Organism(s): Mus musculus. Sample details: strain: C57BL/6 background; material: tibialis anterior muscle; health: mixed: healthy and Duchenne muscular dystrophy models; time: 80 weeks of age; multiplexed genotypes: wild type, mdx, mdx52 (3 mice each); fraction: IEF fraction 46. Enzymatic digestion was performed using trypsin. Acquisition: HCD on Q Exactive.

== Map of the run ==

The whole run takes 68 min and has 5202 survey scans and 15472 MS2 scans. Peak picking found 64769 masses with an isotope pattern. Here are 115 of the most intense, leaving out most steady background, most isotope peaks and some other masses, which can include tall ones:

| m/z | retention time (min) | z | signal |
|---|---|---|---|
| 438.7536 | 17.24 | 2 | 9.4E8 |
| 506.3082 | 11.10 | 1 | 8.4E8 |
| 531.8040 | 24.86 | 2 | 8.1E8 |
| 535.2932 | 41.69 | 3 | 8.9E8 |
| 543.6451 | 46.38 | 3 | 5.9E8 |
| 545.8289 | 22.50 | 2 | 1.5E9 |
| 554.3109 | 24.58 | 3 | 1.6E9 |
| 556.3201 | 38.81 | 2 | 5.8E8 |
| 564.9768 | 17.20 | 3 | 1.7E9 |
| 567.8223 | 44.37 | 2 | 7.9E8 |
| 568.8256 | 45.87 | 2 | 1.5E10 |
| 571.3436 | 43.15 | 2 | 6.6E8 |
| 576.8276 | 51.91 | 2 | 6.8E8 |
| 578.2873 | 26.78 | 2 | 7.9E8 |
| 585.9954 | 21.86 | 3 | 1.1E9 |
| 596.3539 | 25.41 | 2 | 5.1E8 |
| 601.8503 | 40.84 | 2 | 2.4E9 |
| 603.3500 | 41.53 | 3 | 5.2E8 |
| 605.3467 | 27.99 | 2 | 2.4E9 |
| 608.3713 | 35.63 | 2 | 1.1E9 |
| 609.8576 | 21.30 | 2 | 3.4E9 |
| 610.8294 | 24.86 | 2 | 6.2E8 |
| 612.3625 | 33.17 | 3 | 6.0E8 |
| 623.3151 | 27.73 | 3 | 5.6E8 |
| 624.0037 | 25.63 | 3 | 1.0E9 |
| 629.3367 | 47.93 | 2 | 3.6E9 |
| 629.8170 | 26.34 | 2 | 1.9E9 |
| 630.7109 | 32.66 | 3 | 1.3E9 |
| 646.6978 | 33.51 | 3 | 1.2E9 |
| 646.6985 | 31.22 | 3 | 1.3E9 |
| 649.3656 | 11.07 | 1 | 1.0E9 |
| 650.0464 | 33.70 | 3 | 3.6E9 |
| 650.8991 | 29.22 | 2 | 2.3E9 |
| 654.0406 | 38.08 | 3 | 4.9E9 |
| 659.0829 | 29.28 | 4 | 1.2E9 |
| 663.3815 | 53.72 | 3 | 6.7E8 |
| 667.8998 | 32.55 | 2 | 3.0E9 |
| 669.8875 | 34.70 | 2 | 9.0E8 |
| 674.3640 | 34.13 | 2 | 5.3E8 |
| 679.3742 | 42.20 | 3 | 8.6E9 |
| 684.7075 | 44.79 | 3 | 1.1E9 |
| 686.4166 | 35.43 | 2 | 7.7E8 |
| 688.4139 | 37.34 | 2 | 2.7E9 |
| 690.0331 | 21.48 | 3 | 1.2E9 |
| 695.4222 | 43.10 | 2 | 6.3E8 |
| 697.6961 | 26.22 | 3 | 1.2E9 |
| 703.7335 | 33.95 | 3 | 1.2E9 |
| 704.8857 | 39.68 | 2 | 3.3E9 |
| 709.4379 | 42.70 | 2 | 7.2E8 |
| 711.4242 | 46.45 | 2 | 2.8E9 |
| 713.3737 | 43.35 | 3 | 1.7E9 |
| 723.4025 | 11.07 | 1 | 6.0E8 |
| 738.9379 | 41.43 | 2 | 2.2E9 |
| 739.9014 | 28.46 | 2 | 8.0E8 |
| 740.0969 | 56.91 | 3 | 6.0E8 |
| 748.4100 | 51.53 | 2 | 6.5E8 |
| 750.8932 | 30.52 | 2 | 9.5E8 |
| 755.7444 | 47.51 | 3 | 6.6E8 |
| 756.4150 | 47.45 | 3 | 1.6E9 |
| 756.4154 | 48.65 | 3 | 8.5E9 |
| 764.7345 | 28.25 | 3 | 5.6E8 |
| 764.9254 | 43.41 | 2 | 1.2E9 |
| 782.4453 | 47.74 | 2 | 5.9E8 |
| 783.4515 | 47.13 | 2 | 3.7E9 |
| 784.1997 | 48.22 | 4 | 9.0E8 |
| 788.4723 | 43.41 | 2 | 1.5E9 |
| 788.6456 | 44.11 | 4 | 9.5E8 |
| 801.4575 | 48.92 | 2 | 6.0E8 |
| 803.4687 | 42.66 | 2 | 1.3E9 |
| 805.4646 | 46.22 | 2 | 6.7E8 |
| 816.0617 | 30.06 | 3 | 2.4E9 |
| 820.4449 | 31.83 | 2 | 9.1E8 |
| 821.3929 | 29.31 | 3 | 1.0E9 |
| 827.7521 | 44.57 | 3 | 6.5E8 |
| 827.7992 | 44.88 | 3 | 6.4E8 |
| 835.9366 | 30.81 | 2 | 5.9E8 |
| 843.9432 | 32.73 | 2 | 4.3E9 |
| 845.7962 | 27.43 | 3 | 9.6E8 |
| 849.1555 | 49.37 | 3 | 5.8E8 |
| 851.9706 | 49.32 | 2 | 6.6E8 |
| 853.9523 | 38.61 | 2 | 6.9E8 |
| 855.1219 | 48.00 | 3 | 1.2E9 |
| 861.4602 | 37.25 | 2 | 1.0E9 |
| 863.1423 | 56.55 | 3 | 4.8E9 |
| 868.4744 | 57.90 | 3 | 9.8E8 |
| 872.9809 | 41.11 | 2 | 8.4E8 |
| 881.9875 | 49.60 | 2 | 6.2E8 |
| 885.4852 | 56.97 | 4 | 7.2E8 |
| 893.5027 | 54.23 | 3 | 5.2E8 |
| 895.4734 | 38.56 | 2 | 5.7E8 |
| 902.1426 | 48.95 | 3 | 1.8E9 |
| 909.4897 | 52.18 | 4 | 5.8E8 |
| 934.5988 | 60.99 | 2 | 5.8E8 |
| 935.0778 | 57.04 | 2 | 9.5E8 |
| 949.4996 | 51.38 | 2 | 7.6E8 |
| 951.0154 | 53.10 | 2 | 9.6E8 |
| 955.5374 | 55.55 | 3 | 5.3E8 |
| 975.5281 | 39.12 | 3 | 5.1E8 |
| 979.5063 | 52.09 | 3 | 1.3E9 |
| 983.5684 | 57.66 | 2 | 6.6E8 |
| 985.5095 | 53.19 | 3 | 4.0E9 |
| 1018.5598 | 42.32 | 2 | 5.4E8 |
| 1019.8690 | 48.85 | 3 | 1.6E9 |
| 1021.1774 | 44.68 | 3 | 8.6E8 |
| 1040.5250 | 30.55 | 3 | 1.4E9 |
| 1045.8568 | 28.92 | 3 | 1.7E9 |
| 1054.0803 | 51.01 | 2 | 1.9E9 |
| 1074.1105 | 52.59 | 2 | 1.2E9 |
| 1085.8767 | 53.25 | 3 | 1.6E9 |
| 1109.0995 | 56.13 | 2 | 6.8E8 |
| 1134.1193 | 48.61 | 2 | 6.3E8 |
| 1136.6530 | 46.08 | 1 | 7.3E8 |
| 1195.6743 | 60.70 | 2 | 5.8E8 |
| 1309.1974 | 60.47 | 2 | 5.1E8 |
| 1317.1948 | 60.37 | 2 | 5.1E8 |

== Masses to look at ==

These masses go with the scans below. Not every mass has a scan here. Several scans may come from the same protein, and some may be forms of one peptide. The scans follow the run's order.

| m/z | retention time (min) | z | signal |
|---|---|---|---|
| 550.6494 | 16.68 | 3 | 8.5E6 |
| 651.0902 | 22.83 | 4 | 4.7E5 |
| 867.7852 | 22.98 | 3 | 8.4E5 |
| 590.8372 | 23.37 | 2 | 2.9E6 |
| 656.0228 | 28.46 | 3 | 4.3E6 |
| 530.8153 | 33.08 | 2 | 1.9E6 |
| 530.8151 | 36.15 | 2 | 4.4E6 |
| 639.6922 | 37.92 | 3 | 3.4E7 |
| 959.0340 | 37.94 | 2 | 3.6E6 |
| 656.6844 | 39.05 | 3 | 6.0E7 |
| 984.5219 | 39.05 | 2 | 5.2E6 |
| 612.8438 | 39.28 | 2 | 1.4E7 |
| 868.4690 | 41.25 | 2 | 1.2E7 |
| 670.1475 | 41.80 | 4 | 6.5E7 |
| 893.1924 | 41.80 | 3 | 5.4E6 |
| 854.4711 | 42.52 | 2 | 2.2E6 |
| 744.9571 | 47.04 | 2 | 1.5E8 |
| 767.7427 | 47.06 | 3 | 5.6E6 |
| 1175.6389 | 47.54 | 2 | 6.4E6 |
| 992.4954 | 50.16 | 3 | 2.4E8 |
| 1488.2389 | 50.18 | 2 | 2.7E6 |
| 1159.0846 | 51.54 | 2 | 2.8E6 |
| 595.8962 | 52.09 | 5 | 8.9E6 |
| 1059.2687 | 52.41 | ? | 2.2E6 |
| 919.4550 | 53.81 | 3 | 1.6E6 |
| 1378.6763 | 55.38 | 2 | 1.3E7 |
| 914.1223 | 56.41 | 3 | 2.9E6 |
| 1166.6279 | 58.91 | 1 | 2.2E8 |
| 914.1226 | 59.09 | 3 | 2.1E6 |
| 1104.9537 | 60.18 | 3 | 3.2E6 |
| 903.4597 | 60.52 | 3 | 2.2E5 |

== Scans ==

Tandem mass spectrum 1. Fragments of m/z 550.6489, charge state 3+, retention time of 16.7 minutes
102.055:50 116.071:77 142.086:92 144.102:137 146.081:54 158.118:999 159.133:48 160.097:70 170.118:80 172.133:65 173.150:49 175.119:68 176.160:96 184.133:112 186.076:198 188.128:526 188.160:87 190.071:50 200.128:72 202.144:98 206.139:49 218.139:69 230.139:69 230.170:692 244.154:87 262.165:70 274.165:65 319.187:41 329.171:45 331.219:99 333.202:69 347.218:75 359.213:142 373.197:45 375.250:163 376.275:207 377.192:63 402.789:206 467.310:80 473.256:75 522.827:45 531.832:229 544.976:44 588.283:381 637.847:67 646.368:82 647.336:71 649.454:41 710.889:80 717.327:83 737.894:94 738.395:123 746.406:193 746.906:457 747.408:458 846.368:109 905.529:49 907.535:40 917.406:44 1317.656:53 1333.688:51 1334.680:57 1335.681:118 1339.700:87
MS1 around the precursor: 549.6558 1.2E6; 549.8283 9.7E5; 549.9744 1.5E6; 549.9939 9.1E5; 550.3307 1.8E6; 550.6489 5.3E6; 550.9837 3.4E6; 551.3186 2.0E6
Annotated peaks: imm(E) at 102.06, cleaved tag at 230.17, a1 at 331.22, b1 at 359.21, y1 at 376.28, y3²⁺ at 402.79, y4²⁺ at 467.31, b2 at 473.26, y5-H2O²⁺ at 522.83, y5²⁺ at 531.83, prec-NH3³⁺ at 544.98, b3 at 588.28, y7²⁺ at 646.37, b4 at 717.33, b5 at 846.37, b6 at 917.41
Possible identities:
  [TMT6plex]-ENDEEAK[TMT6plex]K[TMT6plex] | 0.99

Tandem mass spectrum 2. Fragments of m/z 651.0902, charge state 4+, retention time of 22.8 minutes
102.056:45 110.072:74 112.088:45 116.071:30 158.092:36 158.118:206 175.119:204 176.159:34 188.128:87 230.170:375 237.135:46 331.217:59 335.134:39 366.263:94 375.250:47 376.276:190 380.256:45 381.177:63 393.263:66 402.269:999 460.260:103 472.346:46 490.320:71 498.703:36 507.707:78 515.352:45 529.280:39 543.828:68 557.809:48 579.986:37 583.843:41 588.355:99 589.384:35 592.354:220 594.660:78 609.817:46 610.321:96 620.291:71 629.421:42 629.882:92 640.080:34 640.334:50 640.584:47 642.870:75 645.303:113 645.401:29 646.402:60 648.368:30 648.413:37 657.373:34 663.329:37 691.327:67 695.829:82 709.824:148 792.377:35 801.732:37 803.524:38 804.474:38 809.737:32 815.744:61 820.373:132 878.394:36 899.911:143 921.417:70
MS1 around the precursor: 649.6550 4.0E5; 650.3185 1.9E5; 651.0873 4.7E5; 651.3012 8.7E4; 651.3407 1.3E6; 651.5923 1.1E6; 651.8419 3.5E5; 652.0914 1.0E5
Annotated peaks: imm(E) at 102.06, imm(R-NH3) at 112.09, y1-NH3 at 158.09, y1 at 175.12, cleaved tag at 230.17, b1 at 331.22, internal PPAD at 381.18, y5-H2O²⁺ at 393.26, y5²⁺ at 402.27, b2 at 460.26, y2-NH3 at 515.35, y8²⁺ at 543.83, y9-NH3²⁺ at 583.84, y9²⁺ at 592.35, y14³⁺ at 594.66, b3 at 620.29, internal GTLK[TMT6plex] at 629.42, b9²⁺ at 645.30, y10-NH3²⁺ at 648.37, a4 at 663.33, b4 at 691.33, b10²⁺ at 709.82, a5 at 792.38, y5 at 803.52, b18³⁺ at 809.74, b5 at 820.37, b14²⁺ at 899.91, b6 at 921.42
Possible identities:
  [TMT6plex]-TEC[Carbamidomethyl]AETPRDEPPADGTLK[TMT6plex]R | 0.99

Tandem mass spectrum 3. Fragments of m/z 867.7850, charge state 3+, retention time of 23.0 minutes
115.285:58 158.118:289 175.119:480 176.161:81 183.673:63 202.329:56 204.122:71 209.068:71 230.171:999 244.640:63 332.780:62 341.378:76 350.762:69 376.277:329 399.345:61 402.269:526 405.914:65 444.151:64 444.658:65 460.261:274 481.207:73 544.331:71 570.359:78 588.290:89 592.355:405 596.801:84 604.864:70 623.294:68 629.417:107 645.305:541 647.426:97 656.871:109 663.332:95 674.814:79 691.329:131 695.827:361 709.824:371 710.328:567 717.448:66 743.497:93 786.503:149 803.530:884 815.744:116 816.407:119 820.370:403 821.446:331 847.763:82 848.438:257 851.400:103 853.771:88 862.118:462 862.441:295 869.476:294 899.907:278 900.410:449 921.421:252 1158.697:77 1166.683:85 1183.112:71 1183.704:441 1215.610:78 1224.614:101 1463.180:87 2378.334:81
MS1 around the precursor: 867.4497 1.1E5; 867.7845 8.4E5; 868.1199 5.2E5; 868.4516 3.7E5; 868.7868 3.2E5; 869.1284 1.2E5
Same neutral mass as scan 2, in a different charge state and at about the same time. Shared peaks include scan 2's b6, b9²⁺, b10²⁺, b14²⁺, y1, y5, y5²⁺ and y9²⁺.
Annotated peaks: y1 at 175.12, cleaved tag at 230.17, y5²⁺ at 402.27, b2 at 460.26, y9²⁺ at 592.36, internal GTLK[TMT6plex] at 629.42, b9²⁺ at 645.31, y10²⁺ at 656.87, a4 at 663.33, b4 at 691.33, b10²⁺ at 709.82, b10²⁺ iso1 at 710.33, y5-NH3 at 786.50, y5 at 803.53, b5 at 820.37, prec-NH3³⁺ at 862.12, b14²⁺ at 899.91, b14²⁺ iso1 at 900.41, b6 at 921.42, y9-NH3 at 1166.68, y9 at 1183.70
Possible identities:
  [TMT6plex]-TEC[Carbamidomethyl]AETPRDEPPADGTLK[TMT6plex]R | 0.90

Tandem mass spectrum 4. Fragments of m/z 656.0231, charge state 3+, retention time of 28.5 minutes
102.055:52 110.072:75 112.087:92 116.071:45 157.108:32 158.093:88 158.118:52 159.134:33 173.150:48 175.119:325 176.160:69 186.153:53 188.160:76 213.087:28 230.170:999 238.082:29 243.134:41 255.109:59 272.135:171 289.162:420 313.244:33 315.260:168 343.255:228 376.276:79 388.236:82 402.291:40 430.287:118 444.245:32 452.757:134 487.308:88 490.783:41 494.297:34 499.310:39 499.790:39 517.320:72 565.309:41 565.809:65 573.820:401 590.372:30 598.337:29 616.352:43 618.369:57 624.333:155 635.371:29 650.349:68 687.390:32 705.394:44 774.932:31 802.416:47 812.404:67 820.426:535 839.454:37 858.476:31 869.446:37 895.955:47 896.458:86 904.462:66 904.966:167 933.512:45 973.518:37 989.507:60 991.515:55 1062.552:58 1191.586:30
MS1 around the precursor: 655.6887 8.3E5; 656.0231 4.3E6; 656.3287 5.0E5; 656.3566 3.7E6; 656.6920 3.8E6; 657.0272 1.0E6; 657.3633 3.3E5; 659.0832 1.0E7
Annotated peaks: imm(E) at 102.06, imm(R-NH3) at 112.09, y1-H2O at 157.11, y1-NH3 at 158.09, y1 at 175.12, cleaved tag at 230.17, internal IE at 243.13, y2-NH3 at 272.14, y2 at 289.16, a1 at 315.26, b1 at 343.26, y4²⁺ at 388.24, a2 at 402.29, b2 at 430.29, y5-NH3²⁺ at 444.25, y5²⁺ at 452.76, internal EK[TMT6plex] at 487.31, b3-H2O at 499.31, b3 at 517.32, y7-NH3²⁺ at 565.31, y7²⁺ at 573.82, a4 at 590.37, internal EEK[TMT6plex]-H2O at 598.34, internal EEK[TMT6plex] at 616.35, b4 at 618.37, prec-NH3³⁺ at 650.35, b5-H2O at 687.39, b5 at 705.39, b10²⁺ at 774.93, b6-H2O at 802.42, y12²⁺ at 812.40, b6 at 820.43, b11²⁺ at 839.45, b7 at 933.51, b8 at 1062.55, b9 at 1191.59
Possible identities:
  [TMT6plex]-LSSTSDIEEK[TMT6plex]ENR | 0.99

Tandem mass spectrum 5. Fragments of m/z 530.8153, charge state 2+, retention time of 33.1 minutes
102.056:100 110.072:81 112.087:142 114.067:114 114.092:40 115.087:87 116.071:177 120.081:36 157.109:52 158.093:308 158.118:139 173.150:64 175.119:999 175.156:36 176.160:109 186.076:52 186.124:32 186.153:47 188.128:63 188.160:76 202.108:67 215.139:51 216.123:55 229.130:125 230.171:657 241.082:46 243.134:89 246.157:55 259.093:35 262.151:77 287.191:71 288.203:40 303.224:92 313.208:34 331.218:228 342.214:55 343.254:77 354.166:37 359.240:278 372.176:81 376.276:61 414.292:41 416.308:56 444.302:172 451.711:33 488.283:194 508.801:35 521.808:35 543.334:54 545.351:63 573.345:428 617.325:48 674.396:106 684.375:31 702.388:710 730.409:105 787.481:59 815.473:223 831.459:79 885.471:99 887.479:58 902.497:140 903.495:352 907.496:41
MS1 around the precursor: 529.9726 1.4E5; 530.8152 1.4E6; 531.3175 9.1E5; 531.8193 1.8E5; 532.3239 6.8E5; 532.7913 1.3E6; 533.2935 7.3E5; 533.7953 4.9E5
Annotated peaks: imm(E) at 102.06, imm(R-NH3) at 112.09, y1-H2O at 157.11, y1-NH3 at 158.09, y1 at 175.12, internal IE-CO at 215.14, y2-NH3 at 229.13, cleaved tag at 230.17, internal EE-H2O at 241.08, internal IE at 243.13, y2 at 246.16, internal EE at 259.09, a1 at 303.22, b1 at 331.22, y3-NH3 at 342.21, internal IEE-H2O at 354.17, y3 at 359.24, internal IEE at 372.18, a2 at 416.31, b2 at 444.30, y4 at 488.28, prec-H2O²⁺ at 521.81, a3 at 545.35, b3 at 573.35, y5 at 617.33, a4 at 674.40, b4-H2O at 684.38, b4 at 702.39, y6 at 730.41, a5 at 787.48, b5 at 815.47
Possible identities:
  [TMT6plex]-TIEELAR | 0.50
  [TMT6plex]-TLEELAR | 0.50
The I/L forms fit the peaks equally well.

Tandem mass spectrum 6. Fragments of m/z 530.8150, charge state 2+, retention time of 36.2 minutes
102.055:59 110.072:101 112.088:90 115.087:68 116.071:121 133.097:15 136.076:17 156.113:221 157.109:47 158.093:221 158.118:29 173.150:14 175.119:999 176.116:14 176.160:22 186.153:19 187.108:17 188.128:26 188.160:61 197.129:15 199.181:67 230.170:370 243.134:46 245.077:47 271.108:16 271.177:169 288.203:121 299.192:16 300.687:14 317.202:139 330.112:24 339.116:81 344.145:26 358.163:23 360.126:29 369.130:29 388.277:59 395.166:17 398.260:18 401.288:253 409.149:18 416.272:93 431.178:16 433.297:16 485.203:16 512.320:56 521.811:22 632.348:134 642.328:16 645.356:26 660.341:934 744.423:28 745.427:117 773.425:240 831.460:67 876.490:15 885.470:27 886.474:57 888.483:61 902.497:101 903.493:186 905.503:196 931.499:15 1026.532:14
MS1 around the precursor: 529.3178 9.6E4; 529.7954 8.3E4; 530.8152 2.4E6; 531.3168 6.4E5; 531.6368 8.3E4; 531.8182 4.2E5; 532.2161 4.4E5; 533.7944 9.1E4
Annotated peaks: imm(E) at 102.06, imm(R-NH3) at 112.09, y1-H2O at 157.11, y1-NH3 at 158.09, y1 at 175.12, cleaved tag at 230.17, internal EI at 243.13, internal DE at 245.08, y2-NH3 at 271.18, y2 at 288.20, b1 at 317.20, internal VDE at 344.15, internal DEI at 358.16, a2 at 388.28, b2-H2O at 398.26, y3 at 401.29, b2 at 416.27, y4-H2O at 512.32, prec-H2O²⁺ at 521.81, a4 at 632.35, b4-H2O at 642.33, y5 at 645.36, b4 at 660.34, y6 at 744.42, a5 at 745.43, b5 at 773.43
Possible identities:
  [TMT6plex]-SVDEIIR | 0.90

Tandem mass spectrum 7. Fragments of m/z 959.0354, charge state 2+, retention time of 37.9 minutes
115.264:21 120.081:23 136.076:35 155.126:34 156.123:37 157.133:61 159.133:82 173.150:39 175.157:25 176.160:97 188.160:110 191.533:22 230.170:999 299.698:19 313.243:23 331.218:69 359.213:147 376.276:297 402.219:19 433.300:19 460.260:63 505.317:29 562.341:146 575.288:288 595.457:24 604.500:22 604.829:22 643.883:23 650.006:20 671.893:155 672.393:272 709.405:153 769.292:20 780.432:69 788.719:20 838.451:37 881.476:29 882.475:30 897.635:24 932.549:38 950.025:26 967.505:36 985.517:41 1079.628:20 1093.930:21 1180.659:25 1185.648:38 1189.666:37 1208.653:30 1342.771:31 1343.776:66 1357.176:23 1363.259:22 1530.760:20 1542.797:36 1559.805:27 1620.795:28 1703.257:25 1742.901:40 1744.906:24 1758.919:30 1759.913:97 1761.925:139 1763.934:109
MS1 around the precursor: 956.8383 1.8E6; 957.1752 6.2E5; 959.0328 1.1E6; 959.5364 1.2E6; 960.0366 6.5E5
Annotated peaks: imm(F) at 120.08, cleaved tag at 230.17, a1 at 331.22, b1 at 359.21, y1 at 376.28, b2 at 460.26, y2 at 505.32, y3 at 562.34, b3 at 575.29, b6²⁺ at 604.83, y7²⁺ at 671.89, y4 at 709.41, y5 at 838.45, b4 at 932.55, prec-H2O²⁺ at 950.03, y6-H2O at 967.51, y6 at 985.52, b5 at 1079.63, a6 at 1180.66, b6 at 1208.65, y7 at 1342.77
Possible identities:
  [TMT6plex]-ETDK[TMT6plex]FEFGEK[TMT6plex] | 0.99

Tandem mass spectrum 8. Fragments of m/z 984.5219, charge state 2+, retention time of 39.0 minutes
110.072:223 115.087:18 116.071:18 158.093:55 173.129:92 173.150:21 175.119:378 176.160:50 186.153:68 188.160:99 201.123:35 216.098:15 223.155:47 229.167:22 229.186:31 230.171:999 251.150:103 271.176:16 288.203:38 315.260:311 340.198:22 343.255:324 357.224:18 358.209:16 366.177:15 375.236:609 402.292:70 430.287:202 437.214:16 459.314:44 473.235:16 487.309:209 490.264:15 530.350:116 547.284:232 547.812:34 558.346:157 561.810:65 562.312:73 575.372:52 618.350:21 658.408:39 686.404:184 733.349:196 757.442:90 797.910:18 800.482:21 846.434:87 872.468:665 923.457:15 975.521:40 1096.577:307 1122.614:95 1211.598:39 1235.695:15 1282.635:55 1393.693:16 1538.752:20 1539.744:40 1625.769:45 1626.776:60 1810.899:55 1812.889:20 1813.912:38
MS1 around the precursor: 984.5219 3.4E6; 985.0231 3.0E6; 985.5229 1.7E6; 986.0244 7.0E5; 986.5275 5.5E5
Annotated peaks: imm(H) at 110.07, y1-NH3 at 158.09, internal SI-CO at 173.13, y1 at 175.12, internal SI at 201.12, internal SGA at 216.10, internal LH-CO at 223.16, cleaved tag at 230.17, internal LH at 251.15, y2-NH3 at 271.18, y2 at 288.20, a1 at 315.26, b1 at 343.26, y3-H2O at 357.22, y3-NH3 at 358.21, internal DLH at 366.18, y3 at 375.24, a2 at 402.29, b2 at 430.29, internal ADLH at 437.21, a3 at 459.31, y4-NH3 at 473.24, b3 at 487.31, y4 at 490.26, a4 at 530.35, y5 at 547.28, b4 at 558.35, b9²⁺ at 561.81, b9²⁺ iso1 at 562.31, b10²⁺ at 618.35, a5 at 658.41, b5 at 686.40, y7 at 733.35, b6 at 757.44, y8 at 846.43, b7 at 872.47, prec-H2O²⁺ at 975.52, y10 at 1096.58, b9 at 1122.61, y11 at 1211.60, b10 at 1235.70, y12 at 1282.64, y15 at 1538.75
Possible identities:
  [TMT6plex]-LSGAQADLHIGEGDSIR | 0.99

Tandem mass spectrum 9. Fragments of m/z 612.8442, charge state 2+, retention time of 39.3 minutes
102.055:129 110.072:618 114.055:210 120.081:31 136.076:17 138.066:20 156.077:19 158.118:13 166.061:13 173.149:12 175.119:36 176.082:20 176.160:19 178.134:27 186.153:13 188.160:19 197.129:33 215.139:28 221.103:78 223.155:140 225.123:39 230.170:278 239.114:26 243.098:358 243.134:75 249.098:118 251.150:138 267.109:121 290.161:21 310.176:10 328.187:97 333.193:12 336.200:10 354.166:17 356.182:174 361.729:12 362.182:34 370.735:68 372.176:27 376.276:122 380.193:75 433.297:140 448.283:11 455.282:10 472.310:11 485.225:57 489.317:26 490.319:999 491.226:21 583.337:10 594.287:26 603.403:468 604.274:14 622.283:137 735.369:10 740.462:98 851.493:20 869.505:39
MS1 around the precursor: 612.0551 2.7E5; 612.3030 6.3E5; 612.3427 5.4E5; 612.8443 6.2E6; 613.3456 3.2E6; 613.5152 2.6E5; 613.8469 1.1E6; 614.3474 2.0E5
Annotated peaks: imm(E) at 102.06, imm(H) at 110.07, b1 at 114.06, internal EL-CO at 215.14, internal HL-CO at 223.16, internal EL-H2O at 225.12, cleaved tag at 230.17, internal EH-CO at 239.11, b2 at 243.10, internal EL at 243.13, internal EH-H2O at 249.10, internal HL at 251.15, internal EH at 267.11, a3 at 328.19, internal ELE-H2O at 354.17, b3 at 356.18, internal LEH-H2O at 362.18, y5²⁺ at 370.74, internal ELE at 372.18, y1 at 376.28, internal LEH at 380.19, y2 at 433.30, y3-H2O at 472.31, b4 at 485.23, y3 at 490.32, a5 at 594.29, y4 at 603.40, b5-H2O at 604.27, b5 at 622.28, b6 at 735.37, y5 at 740.46, y6-H2O at 851.49, y6 at 869.51
Possible identities:
  [Acetyl]-AELEHLGGK[TMT6plex] | 0.99

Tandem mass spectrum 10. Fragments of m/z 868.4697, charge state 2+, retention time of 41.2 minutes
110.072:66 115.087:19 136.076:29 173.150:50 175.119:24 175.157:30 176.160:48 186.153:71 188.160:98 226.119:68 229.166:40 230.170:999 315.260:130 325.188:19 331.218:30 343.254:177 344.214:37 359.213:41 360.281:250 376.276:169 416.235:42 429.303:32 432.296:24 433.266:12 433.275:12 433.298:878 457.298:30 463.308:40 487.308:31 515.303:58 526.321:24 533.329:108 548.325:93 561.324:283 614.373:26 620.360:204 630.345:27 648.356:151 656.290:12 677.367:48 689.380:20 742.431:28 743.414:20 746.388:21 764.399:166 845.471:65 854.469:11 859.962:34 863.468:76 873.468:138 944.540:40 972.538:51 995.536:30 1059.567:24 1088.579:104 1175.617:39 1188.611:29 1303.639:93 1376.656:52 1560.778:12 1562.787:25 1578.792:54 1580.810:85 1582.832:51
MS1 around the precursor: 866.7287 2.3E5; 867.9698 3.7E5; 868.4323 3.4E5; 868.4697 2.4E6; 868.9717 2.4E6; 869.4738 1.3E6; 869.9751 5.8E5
Annotated peaks: internal PQ at 226.12, cleaved tag at 230.17, a1 at 315.26, internal PQV at 325.19, b1 at 343.25, y1 at 376.28, y2 at 433.30, a2 at 533.33, y3 at 548.33, b2 at 561.32, a3 at 620.36, b3-H2O at 630.35, b3 at 648.36, internal PQVSED at 656.29, y4 at 677.37, y5-H2O at 746.39, y5 at 764.40, a5 at 845.47, prec-NH3²⁺ at 859.96, y6 at 863.47, b5 at 873.47, a6 at 944.54, b6 at 972.54, b7 at 1059.57, y8 at 1088.58, y9 at 1175.62, b8 at 1188.61, b9 at 1303.64, y10-NH3 at 1376.66
Possible identities:
  [TMT6plex]-LW[Dioxidation]SPQVSEDGK[TMT6plex] | 0.90

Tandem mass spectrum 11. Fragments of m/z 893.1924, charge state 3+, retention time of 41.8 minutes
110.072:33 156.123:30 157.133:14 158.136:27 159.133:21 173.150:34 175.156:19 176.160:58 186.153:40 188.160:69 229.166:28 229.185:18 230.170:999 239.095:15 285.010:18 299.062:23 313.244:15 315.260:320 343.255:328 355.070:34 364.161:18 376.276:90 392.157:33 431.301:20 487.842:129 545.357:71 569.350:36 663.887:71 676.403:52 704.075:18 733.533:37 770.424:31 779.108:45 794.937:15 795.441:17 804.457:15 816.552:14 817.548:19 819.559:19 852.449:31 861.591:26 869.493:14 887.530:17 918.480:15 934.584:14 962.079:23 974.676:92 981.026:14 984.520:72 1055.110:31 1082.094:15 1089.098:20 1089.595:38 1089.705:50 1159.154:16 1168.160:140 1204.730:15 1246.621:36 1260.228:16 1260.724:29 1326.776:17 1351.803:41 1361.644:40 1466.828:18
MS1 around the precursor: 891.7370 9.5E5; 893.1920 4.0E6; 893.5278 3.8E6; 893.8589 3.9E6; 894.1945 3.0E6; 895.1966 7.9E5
Annotated peaks: cleaved tag at 230.17, a1 at 315.26, b1 at 343.26, y1 at 376.28, y3²⁺ at 431.30, y4²⁺ at 487.84, y5²⁺ at 545.36, b3 at 569.35, b8²⁺ at 663.89, y7²⁺ at 676.40, y2 at 733.53, internal PEGEK[TMT6plex] at 770.42, y14³⁺ at 779.11, b10²⁺ at 794.94, b10²⁺ iso1 at 795.44, b11²⁺ at 852.45, y3 at 861.59, internal PEGEK[TMT6plex]V at 869.49, y10²⁺ at 962.08, y4 at 974.68, y12²⁺ at 1055.11, y5 at 1089.71, y14-H2O²⁺ at 1159.15, y14²⁺ at 1168.16, y6 at 1204.73, b8 at 1326.78, y7 at 1351.80, y8 at 1466.83
Possible identities:
  [TMT6plex]-IPEGEK[TMT6plex]VDFDDIQK[TMT6plex]K[TMT6plex] | 0.99

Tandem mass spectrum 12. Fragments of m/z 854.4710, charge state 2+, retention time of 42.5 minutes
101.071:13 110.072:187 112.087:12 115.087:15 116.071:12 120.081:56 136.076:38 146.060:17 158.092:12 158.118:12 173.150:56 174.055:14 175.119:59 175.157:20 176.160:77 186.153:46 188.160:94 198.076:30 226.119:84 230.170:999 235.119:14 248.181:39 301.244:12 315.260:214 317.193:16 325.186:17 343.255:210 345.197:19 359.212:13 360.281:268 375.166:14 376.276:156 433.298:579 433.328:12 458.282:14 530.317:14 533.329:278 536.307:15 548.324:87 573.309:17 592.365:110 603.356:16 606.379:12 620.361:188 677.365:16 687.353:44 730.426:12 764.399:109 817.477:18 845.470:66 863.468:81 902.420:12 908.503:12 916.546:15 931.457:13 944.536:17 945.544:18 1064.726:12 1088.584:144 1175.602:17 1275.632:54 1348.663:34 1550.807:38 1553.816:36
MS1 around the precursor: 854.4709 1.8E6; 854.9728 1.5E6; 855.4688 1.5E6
Relative to scan 10, this peptide measures about 28.00 Da lighter. Recurring here: scan 10's y1, y2, y3, y4, y5, y6, y8 and y9. Moved by the same mass: that scan's b2 to 533.33, b3 to 620.36, b5 to 845.47, b6 to 944.54, b9 to 1275.63.
Annotated peaks: imm(Q) at 101.07, internal PQ at 226.12, cleaved tag at 230.17, a1 at 315.26, internal PQV at 325.19, b1 at 343.26, internal W[Trp->Kynurenin]SP at 375.17, y1 at 376.28, y2 at 433.30, y3-H2O at 530.32, b2 at 533.33, y3 at 548.32, a3 at 592.37, b3 at 620.36, y4 at 677.37, y5 at 764.40, a5 at 817.48, b5 at 845.47, y6 at 863.47, a6 at 916.55, b6 at 944.54, b6 iso1 at 945.54, y8 at 1088.58, y9 at 1175.60, b9 at 1275.63, y10-NH3 at 1348.66
Possible identities:
  [TMT6plex]-LW[Trp->Kynurenin]SPQVSEDGK[TMT6plex] | 0.90

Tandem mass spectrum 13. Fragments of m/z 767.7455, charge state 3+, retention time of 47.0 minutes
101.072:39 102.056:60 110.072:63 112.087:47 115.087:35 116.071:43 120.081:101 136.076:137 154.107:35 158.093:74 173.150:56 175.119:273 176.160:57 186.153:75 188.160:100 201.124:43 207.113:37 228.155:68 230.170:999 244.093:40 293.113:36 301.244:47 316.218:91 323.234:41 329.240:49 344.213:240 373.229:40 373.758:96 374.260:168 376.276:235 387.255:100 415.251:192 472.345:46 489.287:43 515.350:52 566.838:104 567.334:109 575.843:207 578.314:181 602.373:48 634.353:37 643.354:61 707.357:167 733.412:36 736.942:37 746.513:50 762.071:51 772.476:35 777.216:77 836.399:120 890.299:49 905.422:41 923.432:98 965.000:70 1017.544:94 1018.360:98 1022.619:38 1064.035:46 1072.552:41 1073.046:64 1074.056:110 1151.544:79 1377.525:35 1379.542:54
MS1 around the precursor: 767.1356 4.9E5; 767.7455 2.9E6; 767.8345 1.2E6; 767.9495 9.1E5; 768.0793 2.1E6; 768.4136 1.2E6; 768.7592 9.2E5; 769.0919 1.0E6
Annotated peaks: imm(Q) at 101.07, imm(E) at 102.06, imm(R-NH3) at 112.09, imm(F) at 120.08, imm(Y) at 136.08, y1-NH3 at 158.09, y1 at 175.12, internal SL at 201.12, cleaved tag at 230.17, internal DQ at 244.09, internal YE at 293.11, a1 at 316.22, y3²⁺ at 323.23, b1 at 344.21, y4²⁺ at 373.76, a2 at 387.26, b2 at 415.25, y2-NH3 at 515.35, y7-H2O²⁺ at 566.84, y7-NH3²⁺ at 567.33, y7²⁺ at 575.84, b3 at 578.31, b4 at 707.36, y10²⁺ at 733.41, y4 at 746.51, prec-NH3³⁺ at 762.07, b5 at 836.40, b6-H2O at 905.42, b6 at 923.43, y6 at 1022.62, b8 at 1151.54
Possible identities:
  [TMT6plex]-NAYEESLDQFETLK[TMT6plex]R | 0.75
  something unlisted | 0.25

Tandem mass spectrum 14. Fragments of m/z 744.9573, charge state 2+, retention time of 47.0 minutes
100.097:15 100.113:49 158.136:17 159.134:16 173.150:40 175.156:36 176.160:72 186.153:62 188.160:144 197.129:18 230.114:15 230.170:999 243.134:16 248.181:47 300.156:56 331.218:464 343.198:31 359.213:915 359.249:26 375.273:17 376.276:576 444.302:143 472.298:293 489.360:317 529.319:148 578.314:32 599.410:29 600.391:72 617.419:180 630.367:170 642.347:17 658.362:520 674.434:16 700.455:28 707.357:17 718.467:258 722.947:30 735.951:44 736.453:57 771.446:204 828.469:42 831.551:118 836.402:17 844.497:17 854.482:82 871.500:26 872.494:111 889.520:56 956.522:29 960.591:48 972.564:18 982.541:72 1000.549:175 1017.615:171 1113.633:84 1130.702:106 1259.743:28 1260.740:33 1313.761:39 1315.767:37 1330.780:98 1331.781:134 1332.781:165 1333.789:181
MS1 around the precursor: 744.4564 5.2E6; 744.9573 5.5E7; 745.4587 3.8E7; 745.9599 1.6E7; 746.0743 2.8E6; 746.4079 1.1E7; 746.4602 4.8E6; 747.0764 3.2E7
Annotated peaks: internal TQ at 230.11, cleaved tag at 230.17, internal EL at 243.13, internal IGE at 300.16, a1 at 331.22, internal LTQ at 343.20, b1 at 359.21, y1-NH3 at 359.25, y1 at 376.28, a2 at 444.30, b2 at 472.30, y2 at 489.36, b3 at 529.32, y3-H2O at 599.41, y3-NH3 at 600.39, y3 at 617.42, a4 at 630.37, b4 at 658.36, y4-H2O at 700.46, y4 at 718.47, prec-H2O²⁺ at 735.95, prec-H2O²⁺ iso1 at 736.45, b5 at 771.45, y5 at 831.55, a6 at 844.50, b6-H2O at 854.48, b6 at 872.49, y6 at 960.59, a7 at 972.56, b7-H2O at 982.54, b7 at 1000.55, y7 at 1017.62, b8 at 1113.63, y8 at 1130.70
Possible identities:
  [TMT6plex]-EIGELTQLK[TMT6plex] | 0.99

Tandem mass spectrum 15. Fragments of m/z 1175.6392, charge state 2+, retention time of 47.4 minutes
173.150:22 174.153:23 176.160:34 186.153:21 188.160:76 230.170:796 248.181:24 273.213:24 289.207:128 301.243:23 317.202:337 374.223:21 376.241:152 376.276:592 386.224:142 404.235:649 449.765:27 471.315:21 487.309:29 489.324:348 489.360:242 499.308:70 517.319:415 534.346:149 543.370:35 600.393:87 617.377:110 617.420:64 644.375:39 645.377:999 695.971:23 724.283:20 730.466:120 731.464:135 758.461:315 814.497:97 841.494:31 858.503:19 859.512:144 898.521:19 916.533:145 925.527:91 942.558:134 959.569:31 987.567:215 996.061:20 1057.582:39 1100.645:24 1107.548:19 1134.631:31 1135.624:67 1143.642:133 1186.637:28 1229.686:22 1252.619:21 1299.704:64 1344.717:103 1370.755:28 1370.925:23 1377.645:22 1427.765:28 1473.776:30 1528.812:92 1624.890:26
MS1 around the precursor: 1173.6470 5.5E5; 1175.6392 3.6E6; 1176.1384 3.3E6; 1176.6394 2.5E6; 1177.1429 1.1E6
Annotated peaks: cleaved tag at 230.17, a1 at 289.21, b1 at 317.20, a2 at 376.24, y1 at 376.28, b2-H2O at 386.22, b2 at 404.24, a3 at 489.32, y2 at 489.36, b3-H2O at 499.31, b3 at 517.32, y3-NH3 at 600.39, y3 at 617.42, b4 at 645.38, a5 at 730.47, y4 at 731.46, b5 at 758.46, y5-CH4SO at 814.50, b6-H2O at 841.49, b6 at 859.51, b7-H2O at 898.52, b7 at 916.53, y6-CH4SO at 942.56, a8 at 959.57, b8 at 987.57, y7-CH4SO at 1057.58, b9 at 1100.65, prec-CH4SO²⁺ at 1143.64, b10 at 1229.69, y9-CH4SO at 1299.70, b11 at 1344.72, y10-CH4SO at 1370.76, y11-CH4SO at 1427.77, y12-CH4SO at 1528.81
Possible identities:
  [TMT6plex]-SSIQITGALEDQM[Oxidation]NQLK[TMT6plex] | 0.99

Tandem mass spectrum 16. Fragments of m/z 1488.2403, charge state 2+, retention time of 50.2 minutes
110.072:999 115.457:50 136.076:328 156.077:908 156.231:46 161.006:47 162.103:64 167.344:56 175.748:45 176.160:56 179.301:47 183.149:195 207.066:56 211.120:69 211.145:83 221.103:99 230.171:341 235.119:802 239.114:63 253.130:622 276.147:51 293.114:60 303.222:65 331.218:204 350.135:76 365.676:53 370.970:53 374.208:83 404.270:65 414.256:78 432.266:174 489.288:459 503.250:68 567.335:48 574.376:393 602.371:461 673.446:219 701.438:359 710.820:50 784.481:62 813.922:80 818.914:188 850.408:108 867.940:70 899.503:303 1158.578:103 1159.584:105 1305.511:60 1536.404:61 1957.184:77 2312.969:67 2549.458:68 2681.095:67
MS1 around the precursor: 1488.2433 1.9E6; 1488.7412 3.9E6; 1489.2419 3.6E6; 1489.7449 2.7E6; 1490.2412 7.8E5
Annotated peaks: imm(H) at 110.07, imm(Y) at 136.08, y1 at 156.08, internal PI-CO at 183.15, internal TH-CO at 211.12, internal PI at 211.15, internal TH-H2O at 221.10, cleaved tag at 230.17, y2-H2O at 235.12, internal TH at 239.11, y2 at 253.13, internal YE at 293.11, a1 at 303.22, b1 at 331.22, internal YEG at 350.14, internal PIY at 374.21, a2 at 404.27, b2-H2O at 414.26, b2 at 432.27, b3 at 489.29, internal PIYE at 503.25, a4 at 574.38, b4 at 602.37, a5 at 673.45, b5 at 701.44, b6-CH4SO at 784.48, b15-H2O²⁺ at 850.41, b7-CH4SO at 899.50, b10-CH4SO at 1158.58, y10 at 1159.58
Possible identities:
  [TMT6plex]-TTGIVM[Oxidation]DSGDGVTHTVPIYEGYALPH | 0.85
  something unlisted | 0.15

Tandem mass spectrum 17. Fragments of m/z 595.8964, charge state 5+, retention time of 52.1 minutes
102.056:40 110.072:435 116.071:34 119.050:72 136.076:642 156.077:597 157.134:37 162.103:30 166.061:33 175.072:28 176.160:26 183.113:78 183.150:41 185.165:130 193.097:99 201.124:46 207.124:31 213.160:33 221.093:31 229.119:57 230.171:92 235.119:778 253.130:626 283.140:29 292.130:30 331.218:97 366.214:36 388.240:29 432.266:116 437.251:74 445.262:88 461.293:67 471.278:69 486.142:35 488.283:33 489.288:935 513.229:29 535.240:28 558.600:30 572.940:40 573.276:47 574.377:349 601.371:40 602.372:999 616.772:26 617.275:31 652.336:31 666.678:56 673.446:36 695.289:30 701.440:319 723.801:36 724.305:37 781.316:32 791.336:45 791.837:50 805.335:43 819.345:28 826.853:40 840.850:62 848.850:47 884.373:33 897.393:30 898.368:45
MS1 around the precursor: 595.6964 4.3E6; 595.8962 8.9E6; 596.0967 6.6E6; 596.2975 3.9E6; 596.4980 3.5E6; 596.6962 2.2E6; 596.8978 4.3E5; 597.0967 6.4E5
Same neutral mass as scan 16, in a different charge state, but 2 min later. The peaks in common include that scan's b1, b2, b3, b4, b5, y1 and y2.
Annotated peaks: imm(E) at 102.06, imm(H) at 110.07, imm(Y) at 136.08, y1 at 156.08, internal VT-H2O at 183.11, internal IV-CO at 185.17, internal GY-CO at 193.10, internal VT at 201.12, internal IV at 213.16, internal GY at 221.09, cleaved tag at 230.17, y2-H2O at 235.12, y2 at 253.13, internal GYA at 292.13, b1 at 331.22, y3 at 366.21, b2 at 432.27, y4 at 437.25, a3 at 461.29, b3-H2O at 471.28, b3 at 489.29, a4 at 574.38, b4 at 602.37, a5 at 673.45, b5 at 701.44
Possible identities:
  [TMT6plex]-TTGIVM[Oxidation]DSGDGVTHTVPIYEGYALPH | 0.80
  [TMT6plex]-TTGIVMDSGDGVTHTVP[Oxidation]IYEGYALPH | 0.05
  something unlisted | 0.15
The site of the modification is ambiguous.

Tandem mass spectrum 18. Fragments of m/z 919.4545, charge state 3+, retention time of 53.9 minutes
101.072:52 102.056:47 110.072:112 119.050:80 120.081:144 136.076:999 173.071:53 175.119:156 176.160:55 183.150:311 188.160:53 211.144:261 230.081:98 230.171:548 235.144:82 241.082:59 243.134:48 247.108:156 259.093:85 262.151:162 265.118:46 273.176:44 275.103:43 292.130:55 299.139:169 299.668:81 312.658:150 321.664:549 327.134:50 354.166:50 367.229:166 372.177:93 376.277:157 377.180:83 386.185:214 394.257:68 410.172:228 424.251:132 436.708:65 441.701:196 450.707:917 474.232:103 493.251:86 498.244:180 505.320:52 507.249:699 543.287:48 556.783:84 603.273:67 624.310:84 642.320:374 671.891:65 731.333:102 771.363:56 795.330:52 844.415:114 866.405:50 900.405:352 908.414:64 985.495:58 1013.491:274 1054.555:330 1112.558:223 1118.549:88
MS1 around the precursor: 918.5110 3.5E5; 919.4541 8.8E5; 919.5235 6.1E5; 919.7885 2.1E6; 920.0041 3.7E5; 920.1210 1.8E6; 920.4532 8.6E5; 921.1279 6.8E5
Annotated peaks: imm(Q) at 101.07, imm(E) at 102.06, imm(H) at 110.07, imm(Y) at 136.08, y1 at 175.12, internal PL-CO at 183.15, internal PL at 211.14, cleaved tag at 230.17, internal EE-H2O at 241.08, internal EL at 243.13, internal YT-H2O at 247.11, internal EE at 259.09, y2 at 262.15, internal YT at 265.12, internal YY-CO at 299.14, b3-H2O²⁺ at 312.66, b3²⁺ at 321.66, internal YY at 327.13, internal EEL-H2O at 354.17, b1 at 367.23, internal EEL at 372.18, b4-H2O²⁺ at 377.18, b4²⁺ at 386.19, b2 at 424.25, b5-H2O²⁺ at 441.70, b5²⁺ at 450.71, y4-CH4SO at 474.23, b6-H2O²⁺ at 498.24, b6²⁺ at 507.25, b7²⁺ at 556.78, y5-CH4SO at 603.27, b3-H2O at 624.31, b3 at 642.32, y6-CH4SO at 731.33, b4 at 771.36, y6 at 795.33, y7-CH4SO at 844.42, b5 at 900.41, y7 at 908.41, a6 at 985.50, b6 at 1013.49, y9-CH4SO at 1054.56, b7 at 1112.56, y9 at 1118.55
Possible identities:
  [TMT6plex]-HGW[Dioxidation]EELVYYTVPLIQEM[Oxidation]ESR | 0.90

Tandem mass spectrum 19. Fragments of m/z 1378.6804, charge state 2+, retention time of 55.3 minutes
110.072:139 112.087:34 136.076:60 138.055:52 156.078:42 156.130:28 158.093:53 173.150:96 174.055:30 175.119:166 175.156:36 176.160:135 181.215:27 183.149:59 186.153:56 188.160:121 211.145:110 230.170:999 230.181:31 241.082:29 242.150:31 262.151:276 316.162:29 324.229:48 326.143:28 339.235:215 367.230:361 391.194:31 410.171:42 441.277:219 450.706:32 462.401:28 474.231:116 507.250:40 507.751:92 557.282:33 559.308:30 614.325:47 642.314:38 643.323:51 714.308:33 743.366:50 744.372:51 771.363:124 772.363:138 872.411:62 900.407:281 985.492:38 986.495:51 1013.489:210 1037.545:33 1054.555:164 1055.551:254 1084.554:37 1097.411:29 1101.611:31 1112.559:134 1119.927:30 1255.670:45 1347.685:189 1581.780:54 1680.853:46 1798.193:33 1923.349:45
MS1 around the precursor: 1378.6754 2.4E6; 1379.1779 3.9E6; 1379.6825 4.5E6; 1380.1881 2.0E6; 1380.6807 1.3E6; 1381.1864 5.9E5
Annotated peaks: imm(H) at 110.07, imm(R-NH3) at 112.09, imm(Y) at 136.08, y1-NH3 at 158.09, y1 at 175.12, cleaved tag at 230.17, y2 at 262.15, internal PLI at 324.23, a1 at 339.24, b1 at 367.23, y3 at 391.19, y4-CH4SO at 474.23, a3 at 614.33, b3 at 642.31, a4 at 743.37, b4 at 771.36, a5 at 872.41, b5 at 900.41, a6 at 985.49, b6 at 1013.49, y9-CH4SO at 1054.56, b7 at 1112.56
Possible identities:
  [TMT6plex]-HGW[Dioxidation]EELVYYTVPLIQEM[Oxidation]ESR | 0.35
  something unlisted | 0.65

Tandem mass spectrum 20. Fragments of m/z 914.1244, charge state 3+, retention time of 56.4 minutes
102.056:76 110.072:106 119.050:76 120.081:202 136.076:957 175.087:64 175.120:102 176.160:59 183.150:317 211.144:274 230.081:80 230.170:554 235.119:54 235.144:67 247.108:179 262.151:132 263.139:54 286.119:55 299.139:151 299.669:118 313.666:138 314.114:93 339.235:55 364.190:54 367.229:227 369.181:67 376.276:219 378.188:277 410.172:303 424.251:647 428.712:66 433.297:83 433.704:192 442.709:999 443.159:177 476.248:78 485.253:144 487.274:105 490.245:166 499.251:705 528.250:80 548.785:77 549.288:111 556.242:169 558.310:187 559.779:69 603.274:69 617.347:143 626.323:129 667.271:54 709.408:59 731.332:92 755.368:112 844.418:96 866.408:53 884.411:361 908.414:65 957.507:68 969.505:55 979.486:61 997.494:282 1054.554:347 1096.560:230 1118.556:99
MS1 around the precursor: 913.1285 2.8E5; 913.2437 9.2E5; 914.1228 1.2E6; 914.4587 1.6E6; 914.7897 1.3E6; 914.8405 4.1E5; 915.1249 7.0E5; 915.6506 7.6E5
Compared with scan 18, this peptide measures about 15.99 Da lighter. The peaks in common include that scan's b1, b2, y1, y2, y7 and y9. Moved by the same mass, divided by the ion's charge: that scan's b3 to 626.32, b3²⁺ to 313.67, b4 to 755.37, b4²⁺ to 378.19, b5 to 884.41.
Annotated peaks: imm(E) at 102.06, imm(H) at 110.07, imm(Y) at 136.08, y1 at 175.12, internal PL-CO at 183.15, internal PL at 211.14, cleaved tag at 230.17, internal VY-CO at 235.14, y2 at 262.15, internal VY at 263.14, b3²⁺ at 313.67, a1 at 339.24, internal YTV at 364.19, b1 at 367.23, b4-H2O²⁺ at 369.18, b4²⁺ at 378.19, b2 at 424.25, b5-H2O²⁺ at 433.70, b5²⁺ at 442.71, b6-H2O²⁺ at 490.25, b6²⁺ at 499.25, b7²⁺ at 548.79, y9²⁺ at 559.78, y5-CH4SO at 603.27, b3 at 626.32, y5 at 667.27, y6-CH4SO at 731.33, b4 at 755.37, y7-CH4SO at 844.42, b5-H2O at 866.41, b5 at 884.41, y7 at 908.41, y8-CH4SO at 957.51, a6 at 969.51, b6-H2O at 979.49, b6 at 997.49, y9-CH4SO at 1054.55, b7 at 1096.56, y9 at 1118.56
Possible identities:
  [TMT6plex]-HGW[Oxidation]EELVYYTVPLIQEM[Oxidation]ESR | 0.90

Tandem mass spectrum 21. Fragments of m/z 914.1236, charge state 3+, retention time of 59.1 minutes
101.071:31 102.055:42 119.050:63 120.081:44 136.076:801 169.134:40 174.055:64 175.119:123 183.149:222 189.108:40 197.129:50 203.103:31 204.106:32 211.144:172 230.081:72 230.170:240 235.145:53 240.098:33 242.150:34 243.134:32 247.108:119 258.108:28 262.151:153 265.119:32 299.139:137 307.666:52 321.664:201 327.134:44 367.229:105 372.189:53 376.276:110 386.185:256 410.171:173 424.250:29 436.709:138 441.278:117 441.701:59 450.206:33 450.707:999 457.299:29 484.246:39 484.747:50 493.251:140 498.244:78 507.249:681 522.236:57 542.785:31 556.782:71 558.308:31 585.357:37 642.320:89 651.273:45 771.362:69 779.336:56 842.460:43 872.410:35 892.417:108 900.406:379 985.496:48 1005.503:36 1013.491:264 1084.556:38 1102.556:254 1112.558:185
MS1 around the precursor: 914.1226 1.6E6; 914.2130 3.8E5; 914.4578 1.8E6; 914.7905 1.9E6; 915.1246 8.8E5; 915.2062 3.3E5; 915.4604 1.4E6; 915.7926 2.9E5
Against scan 18, this peptide measures about 15.99 Da lighter. Recurring here: that scan's b5, b5²⁺, b6, b6²⁺, b7, b7²⁺, y1 and y2. Moved by the same mass: scan 18's y6 to 779.34, y7 to 892.42, y9 to 1102.56.
Annotated peaks: imm(Q) at 101.07, imm(E) at 102.06, imm(Y) at 136.08, internal VP-CO at 169.13, y1 at 175.12, internal PL-CO at 183.15, internal VP at 197.13, internal PL at 211.14, cleaved tag at 230.17, internal QE-H2O at 240.10, internal IQ at 242.15, internal EL at 243.13, internal YT-H2O at 247.11, internal QE at 258.11, y2 at 262.15, internal YT at 265.12, internal YY-CO at 299.14, b3²⁺ at 321.66, internal YY at 327.13, b1 at 367.23, b4²⁺ at 386.19, b2 at 424.25, b5-H2O²⁺ at 441.70, b5²⁺ at 450.71, b6-H2O²⁺ at 498.24, b6²⁺ at 507.25, y4 at 522.24, b7²⁺ at 556.78, b3 at 642.32, y5 at 651.27, b4 at 771.36, y6 at 779.34, a5 at 872.41, y7 at 892.42, b5 at 900.41, y16²⁺ at 985.50, y8 at 1005.50, b6 at 1013.49, y9-H2O at 1084.56, y9 at 1102.56, b7 at 1112.56
Possible identities:
  [TMT6plex]-HGW[Dioxidation]EELVYYTVPLIQEMESR | 0.90

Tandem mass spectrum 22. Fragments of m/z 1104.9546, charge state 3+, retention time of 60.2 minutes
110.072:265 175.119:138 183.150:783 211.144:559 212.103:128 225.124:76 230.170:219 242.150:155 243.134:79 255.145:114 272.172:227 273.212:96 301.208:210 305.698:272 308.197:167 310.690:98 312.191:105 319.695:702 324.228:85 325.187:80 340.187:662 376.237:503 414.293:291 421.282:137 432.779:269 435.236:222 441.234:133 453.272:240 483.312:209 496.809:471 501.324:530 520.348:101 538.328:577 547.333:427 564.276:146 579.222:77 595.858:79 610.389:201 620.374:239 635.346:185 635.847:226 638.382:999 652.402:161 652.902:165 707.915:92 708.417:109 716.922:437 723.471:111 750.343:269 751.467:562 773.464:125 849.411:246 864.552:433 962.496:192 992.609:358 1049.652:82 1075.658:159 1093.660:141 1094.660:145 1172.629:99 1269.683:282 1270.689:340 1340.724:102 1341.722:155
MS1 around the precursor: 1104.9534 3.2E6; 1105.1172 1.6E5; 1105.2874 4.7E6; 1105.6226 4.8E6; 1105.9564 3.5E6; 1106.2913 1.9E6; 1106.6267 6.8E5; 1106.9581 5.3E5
Annotated peaks: imm(H) at 110.07, y1 at 175.12, internal PI-CO at 183.15, internal PI at 211.14, internal IE-H2O at 225.12, cleaved tag at 230.17, internal LQ at 242.15, internal IE at 243.13, y2-NH3 at 255.15, y2 at 272.17, a1 at 273.21, b1 at 301.21, internal PPI at 308.20, b4-H2O²⁺ at 310.69, internal TPI at 312.19, b4²⁺ at 319.70, internal PII at 324.23, internal PIE at 340.19, b5²⁺ at 376.24, b2 at 414.29, internal PPII at 421.28, b6²⁺ at 432.78, y3 at 435.24, internal TPIE at 441.23, internal PIEI at 453.27, b3-H2O at 483.31, b7²⁺ at 496.81, b3 at 501.32, internal PPIIV at 520.35, b8-H2O²⁺ at 538.33, b8²⁺ at 547.33, y4 at 564.28, b9²⁺ at 595.86, a4 at 610.39, b4-H2O at 620.37, y11²⁺ at 635.35, y11²⁺ iso1 at 635.85, b4 at 638.38, b10²⁺ at 652.40, b10²⁺ iso1 at 652.90, b11-H2O²⁺ at 707.92, b11-H2O²⁺ iso1 at 708.42, b11²⁺ at 716.92, a5 at 723.47, y6 at 750.34, b5 at 751.47, b12²⁺ at 773.46, y7 at 849.41, b6 at 864.55, y8 at 962.50, b7 at 992.61, b8 at 1093.66, b8 iso1 at 1094.66, y10 at 1172.63, y11 at 1269.68, y11 iso1 at 1270.69, y12 at 1340.72, y12 iso1 at 1341.72
Possible identities:
  [TMT6plex]-ALSHILQTPIEILQADAPPIIVGEEYPR | 0.99

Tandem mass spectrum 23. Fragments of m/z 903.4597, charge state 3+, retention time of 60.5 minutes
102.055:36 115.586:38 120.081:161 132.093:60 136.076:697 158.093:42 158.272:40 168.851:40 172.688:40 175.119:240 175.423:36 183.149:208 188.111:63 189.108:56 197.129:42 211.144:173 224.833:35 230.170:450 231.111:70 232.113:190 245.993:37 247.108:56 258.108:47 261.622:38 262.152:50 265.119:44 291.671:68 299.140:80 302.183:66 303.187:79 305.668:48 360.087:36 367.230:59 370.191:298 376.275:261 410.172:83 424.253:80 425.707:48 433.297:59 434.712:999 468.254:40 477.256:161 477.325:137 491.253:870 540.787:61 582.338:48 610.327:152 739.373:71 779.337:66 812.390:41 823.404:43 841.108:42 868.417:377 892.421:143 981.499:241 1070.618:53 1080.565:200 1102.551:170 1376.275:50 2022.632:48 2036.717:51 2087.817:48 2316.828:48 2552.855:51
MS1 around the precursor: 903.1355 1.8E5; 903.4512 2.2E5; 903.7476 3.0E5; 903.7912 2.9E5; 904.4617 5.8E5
Against scan 21, the neutral mass is about 31.99 Da lighter. Shared peaks include that scan's b1, b2, y1, y2, y6, y7 and y9. Moved by the same mass, divided by the ion's charge: scan 21's b3 to 610.33, b3²⁺ to 305.67, b4 to 739.37, b4²⁺ to 370.19, b5 to 868.42.
Annotated peaks: imm(E) at 102.06, imm(Y) at 136.08, y1-NH3 at 158.09, y1 at 175.12, internal PL-CO at 183.15, internal VP at 197.13, internal PL at 211.14, cleaved tag at 230.17, internal YT-H2O at 247.11, internal QE at 258.11, y4²⁺ at 261.62, y2 at 262.15, internal YT at 265.12, b3²⁺ at 305.67, b1 at 367.23, b4²⁺ at 370.19, b2 at 424.25, b5-H2O²⁺ at 425.71, b5²⁺ at 434.71, b6²⁺ at 491.25, b7²⁺ at 540.79, a3 at 582.34, b3 at 610.33, b4 at 739.37, y6 at 779.34, b5 at 868.42, y7 at 892.42, b6 at 981.50, b7 at 1080.57, y9 at 1102.55
Possible identities:
  [TMT6plex]-HGWEELVYYTVPLIQEMESR | 0.99

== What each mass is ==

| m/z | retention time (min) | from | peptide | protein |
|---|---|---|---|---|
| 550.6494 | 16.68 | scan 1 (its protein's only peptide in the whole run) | [TMT6plex]-ENDEEAK[TMT6plex]K[TMT6plex] | Poglut3 (rests on one peptide) |
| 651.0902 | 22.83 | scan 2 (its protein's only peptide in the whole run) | [TMT6plex]-TEC[Carbamidomethyl]AETPRDEPPADGTLK[TMT6plex]R | Ppp5c (rests on one peptide) |
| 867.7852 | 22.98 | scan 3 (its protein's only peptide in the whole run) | [TMT6plex]-TEC[Carbamidomethyl]AETPRDEPPADGTLK[TMT6plex]R | Ppp5c (rests on one peptide) |
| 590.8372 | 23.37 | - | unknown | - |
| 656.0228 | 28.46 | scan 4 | [TMT6plex]-LSSTSDIEEK[TMT6plex]ENR | Ppp1r12b |
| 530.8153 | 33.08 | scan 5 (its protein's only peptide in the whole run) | [TMT6plex]-TIEELAR (I or L uncertain) | Tut7 (rests on one peptide) |
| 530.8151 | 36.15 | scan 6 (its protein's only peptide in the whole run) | [TMT6plex]-SVDEIIR | Prdx1 (rests on one peptide) |
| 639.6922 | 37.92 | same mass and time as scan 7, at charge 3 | [TMT6plex]-ETDK[TMT6plex]FEFGEK[TMT6plex] | Tnnt3 |
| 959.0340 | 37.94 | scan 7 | [TMT6plex]-ETDK[TMT6plex]FEFGEK[TMT6plex] | Tnnt3 |
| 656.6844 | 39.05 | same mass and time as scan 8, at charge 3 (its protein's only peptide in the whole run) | [TMT6plex]-LSGAQADLHIGEGDSIR | Ethe1 (rests on one peptide) |
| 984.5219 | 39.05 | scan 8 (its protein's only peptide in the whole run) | [TMT6plex]-LSGAQADLHIGEGDSIR | Ethe1 (rests on one peptide) |
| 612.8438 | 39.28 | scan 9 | [Acetyl]-AELEHLGGK[TMT6plex] | Ppp1r12b |
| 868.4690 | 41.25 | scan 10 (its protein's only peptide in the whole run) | [TMT6plex]-LW[Dioxidation]SPQVSEDGK[TMT6plex] | Pdlim3 (rests on one peptide) |
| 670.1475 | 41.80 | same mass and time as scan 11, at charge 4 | [TMT6plex]-IPEGEK[TMT6plex]VDFDDIQK[TMT6plex]K[TMT6plex] | Tnnt3 |
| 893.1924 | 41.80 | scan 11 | [TMT6plex]-IPEGEK[TMT6plex]VDFDDIQK[TMT6plex]K[TMT6plex] | Tnnt3 |
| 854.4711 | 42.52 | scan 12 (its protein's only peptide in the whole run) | [TMT6plex]-LW[Trp->Kynurenin]SPQVSEDGK[TMT6plex] | Pdlim3 (rests on one peptide) |
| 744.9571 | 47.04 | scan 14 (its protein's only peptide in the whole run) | [TMT6plex]-EIGELTQLK[TMT6plex] | Rsu1 (rests on one peptide) |
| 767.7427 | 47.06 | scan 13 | [TMT6plex]-NAYEESLDQFETLK[TMT6plex]R (uncertain) | - |
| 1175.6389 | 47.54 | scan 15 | [TMT6plex]-SSIQITGALEDQM[Oxidation]NQLK[TMT6plex] | Actn2 |
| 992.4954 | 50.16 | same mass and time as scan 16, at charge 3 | [TMT6plex]-TTGIVM[Oxidation]DSGDGVTHTVPIYEGYALPH | Actg1 (or a close relative) |
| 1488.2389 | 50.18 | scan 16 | [TMT6plex]-TTGIVM[Oxidation]DSGDGVTHTVPIYEGYALPH | Actg1 (or a close relative) |
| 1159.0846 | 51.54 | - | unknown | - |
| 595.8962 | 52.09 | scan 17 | [TMT6plex]-TTGIVM[Oxidation]DSGDGVTHTVPIYEGYALPH (site uncertain) | Actg1 (or a close relative) |
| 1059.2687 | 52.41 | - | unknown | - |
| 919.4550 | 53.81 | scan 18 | [TMT6plex]-HGW[Dioxidation]EELVYYTVPLIQEM[Oxidation]ESR | Nipsnap2 |
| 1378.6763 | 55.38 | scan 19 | [TMT6plex]-HGW[Dioxidation]EELVYYTVPLIQEM[Oxidation]ESR (only a guess) | Nipsnap2, if the peptide is right |
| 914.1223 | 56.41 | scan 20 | [TMT6plex]-HGW[Oxidation]EELVYYTVPLIQEM[Oxidation]ESR | Nipsnap2 |
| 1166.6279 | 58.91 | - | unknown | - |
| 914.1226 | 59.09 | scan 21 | [TMT6plex]-HGW[Dioxidation]EELVYYTVPLIQEMESR | Nipsnap2 |
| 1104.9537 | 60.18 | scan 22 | [TMT6plex]-ALSHILQTPIEILQADAPPIIVGEEYPR | Otud6b |
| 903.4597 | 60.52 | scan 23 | [TMT6plex]-HGWEELVYYTVPLIQEMESR | Nipsnap2 |

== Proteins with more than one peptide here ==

- Scans 4 and 9: 2 peptides of Protein phosphatase 1 regulatory subunit 12B (Ppp1r12b, Q8BG95). These scans cover residues 2-10 and 501-513 of its 976 residues.
- Scans 7 and 11: 2 peptides of Troponin T, fast skeletal muscle (Tnnt3, Q9QZ47). These scans cover residues 62-76 and 225-234 of its 272 residues.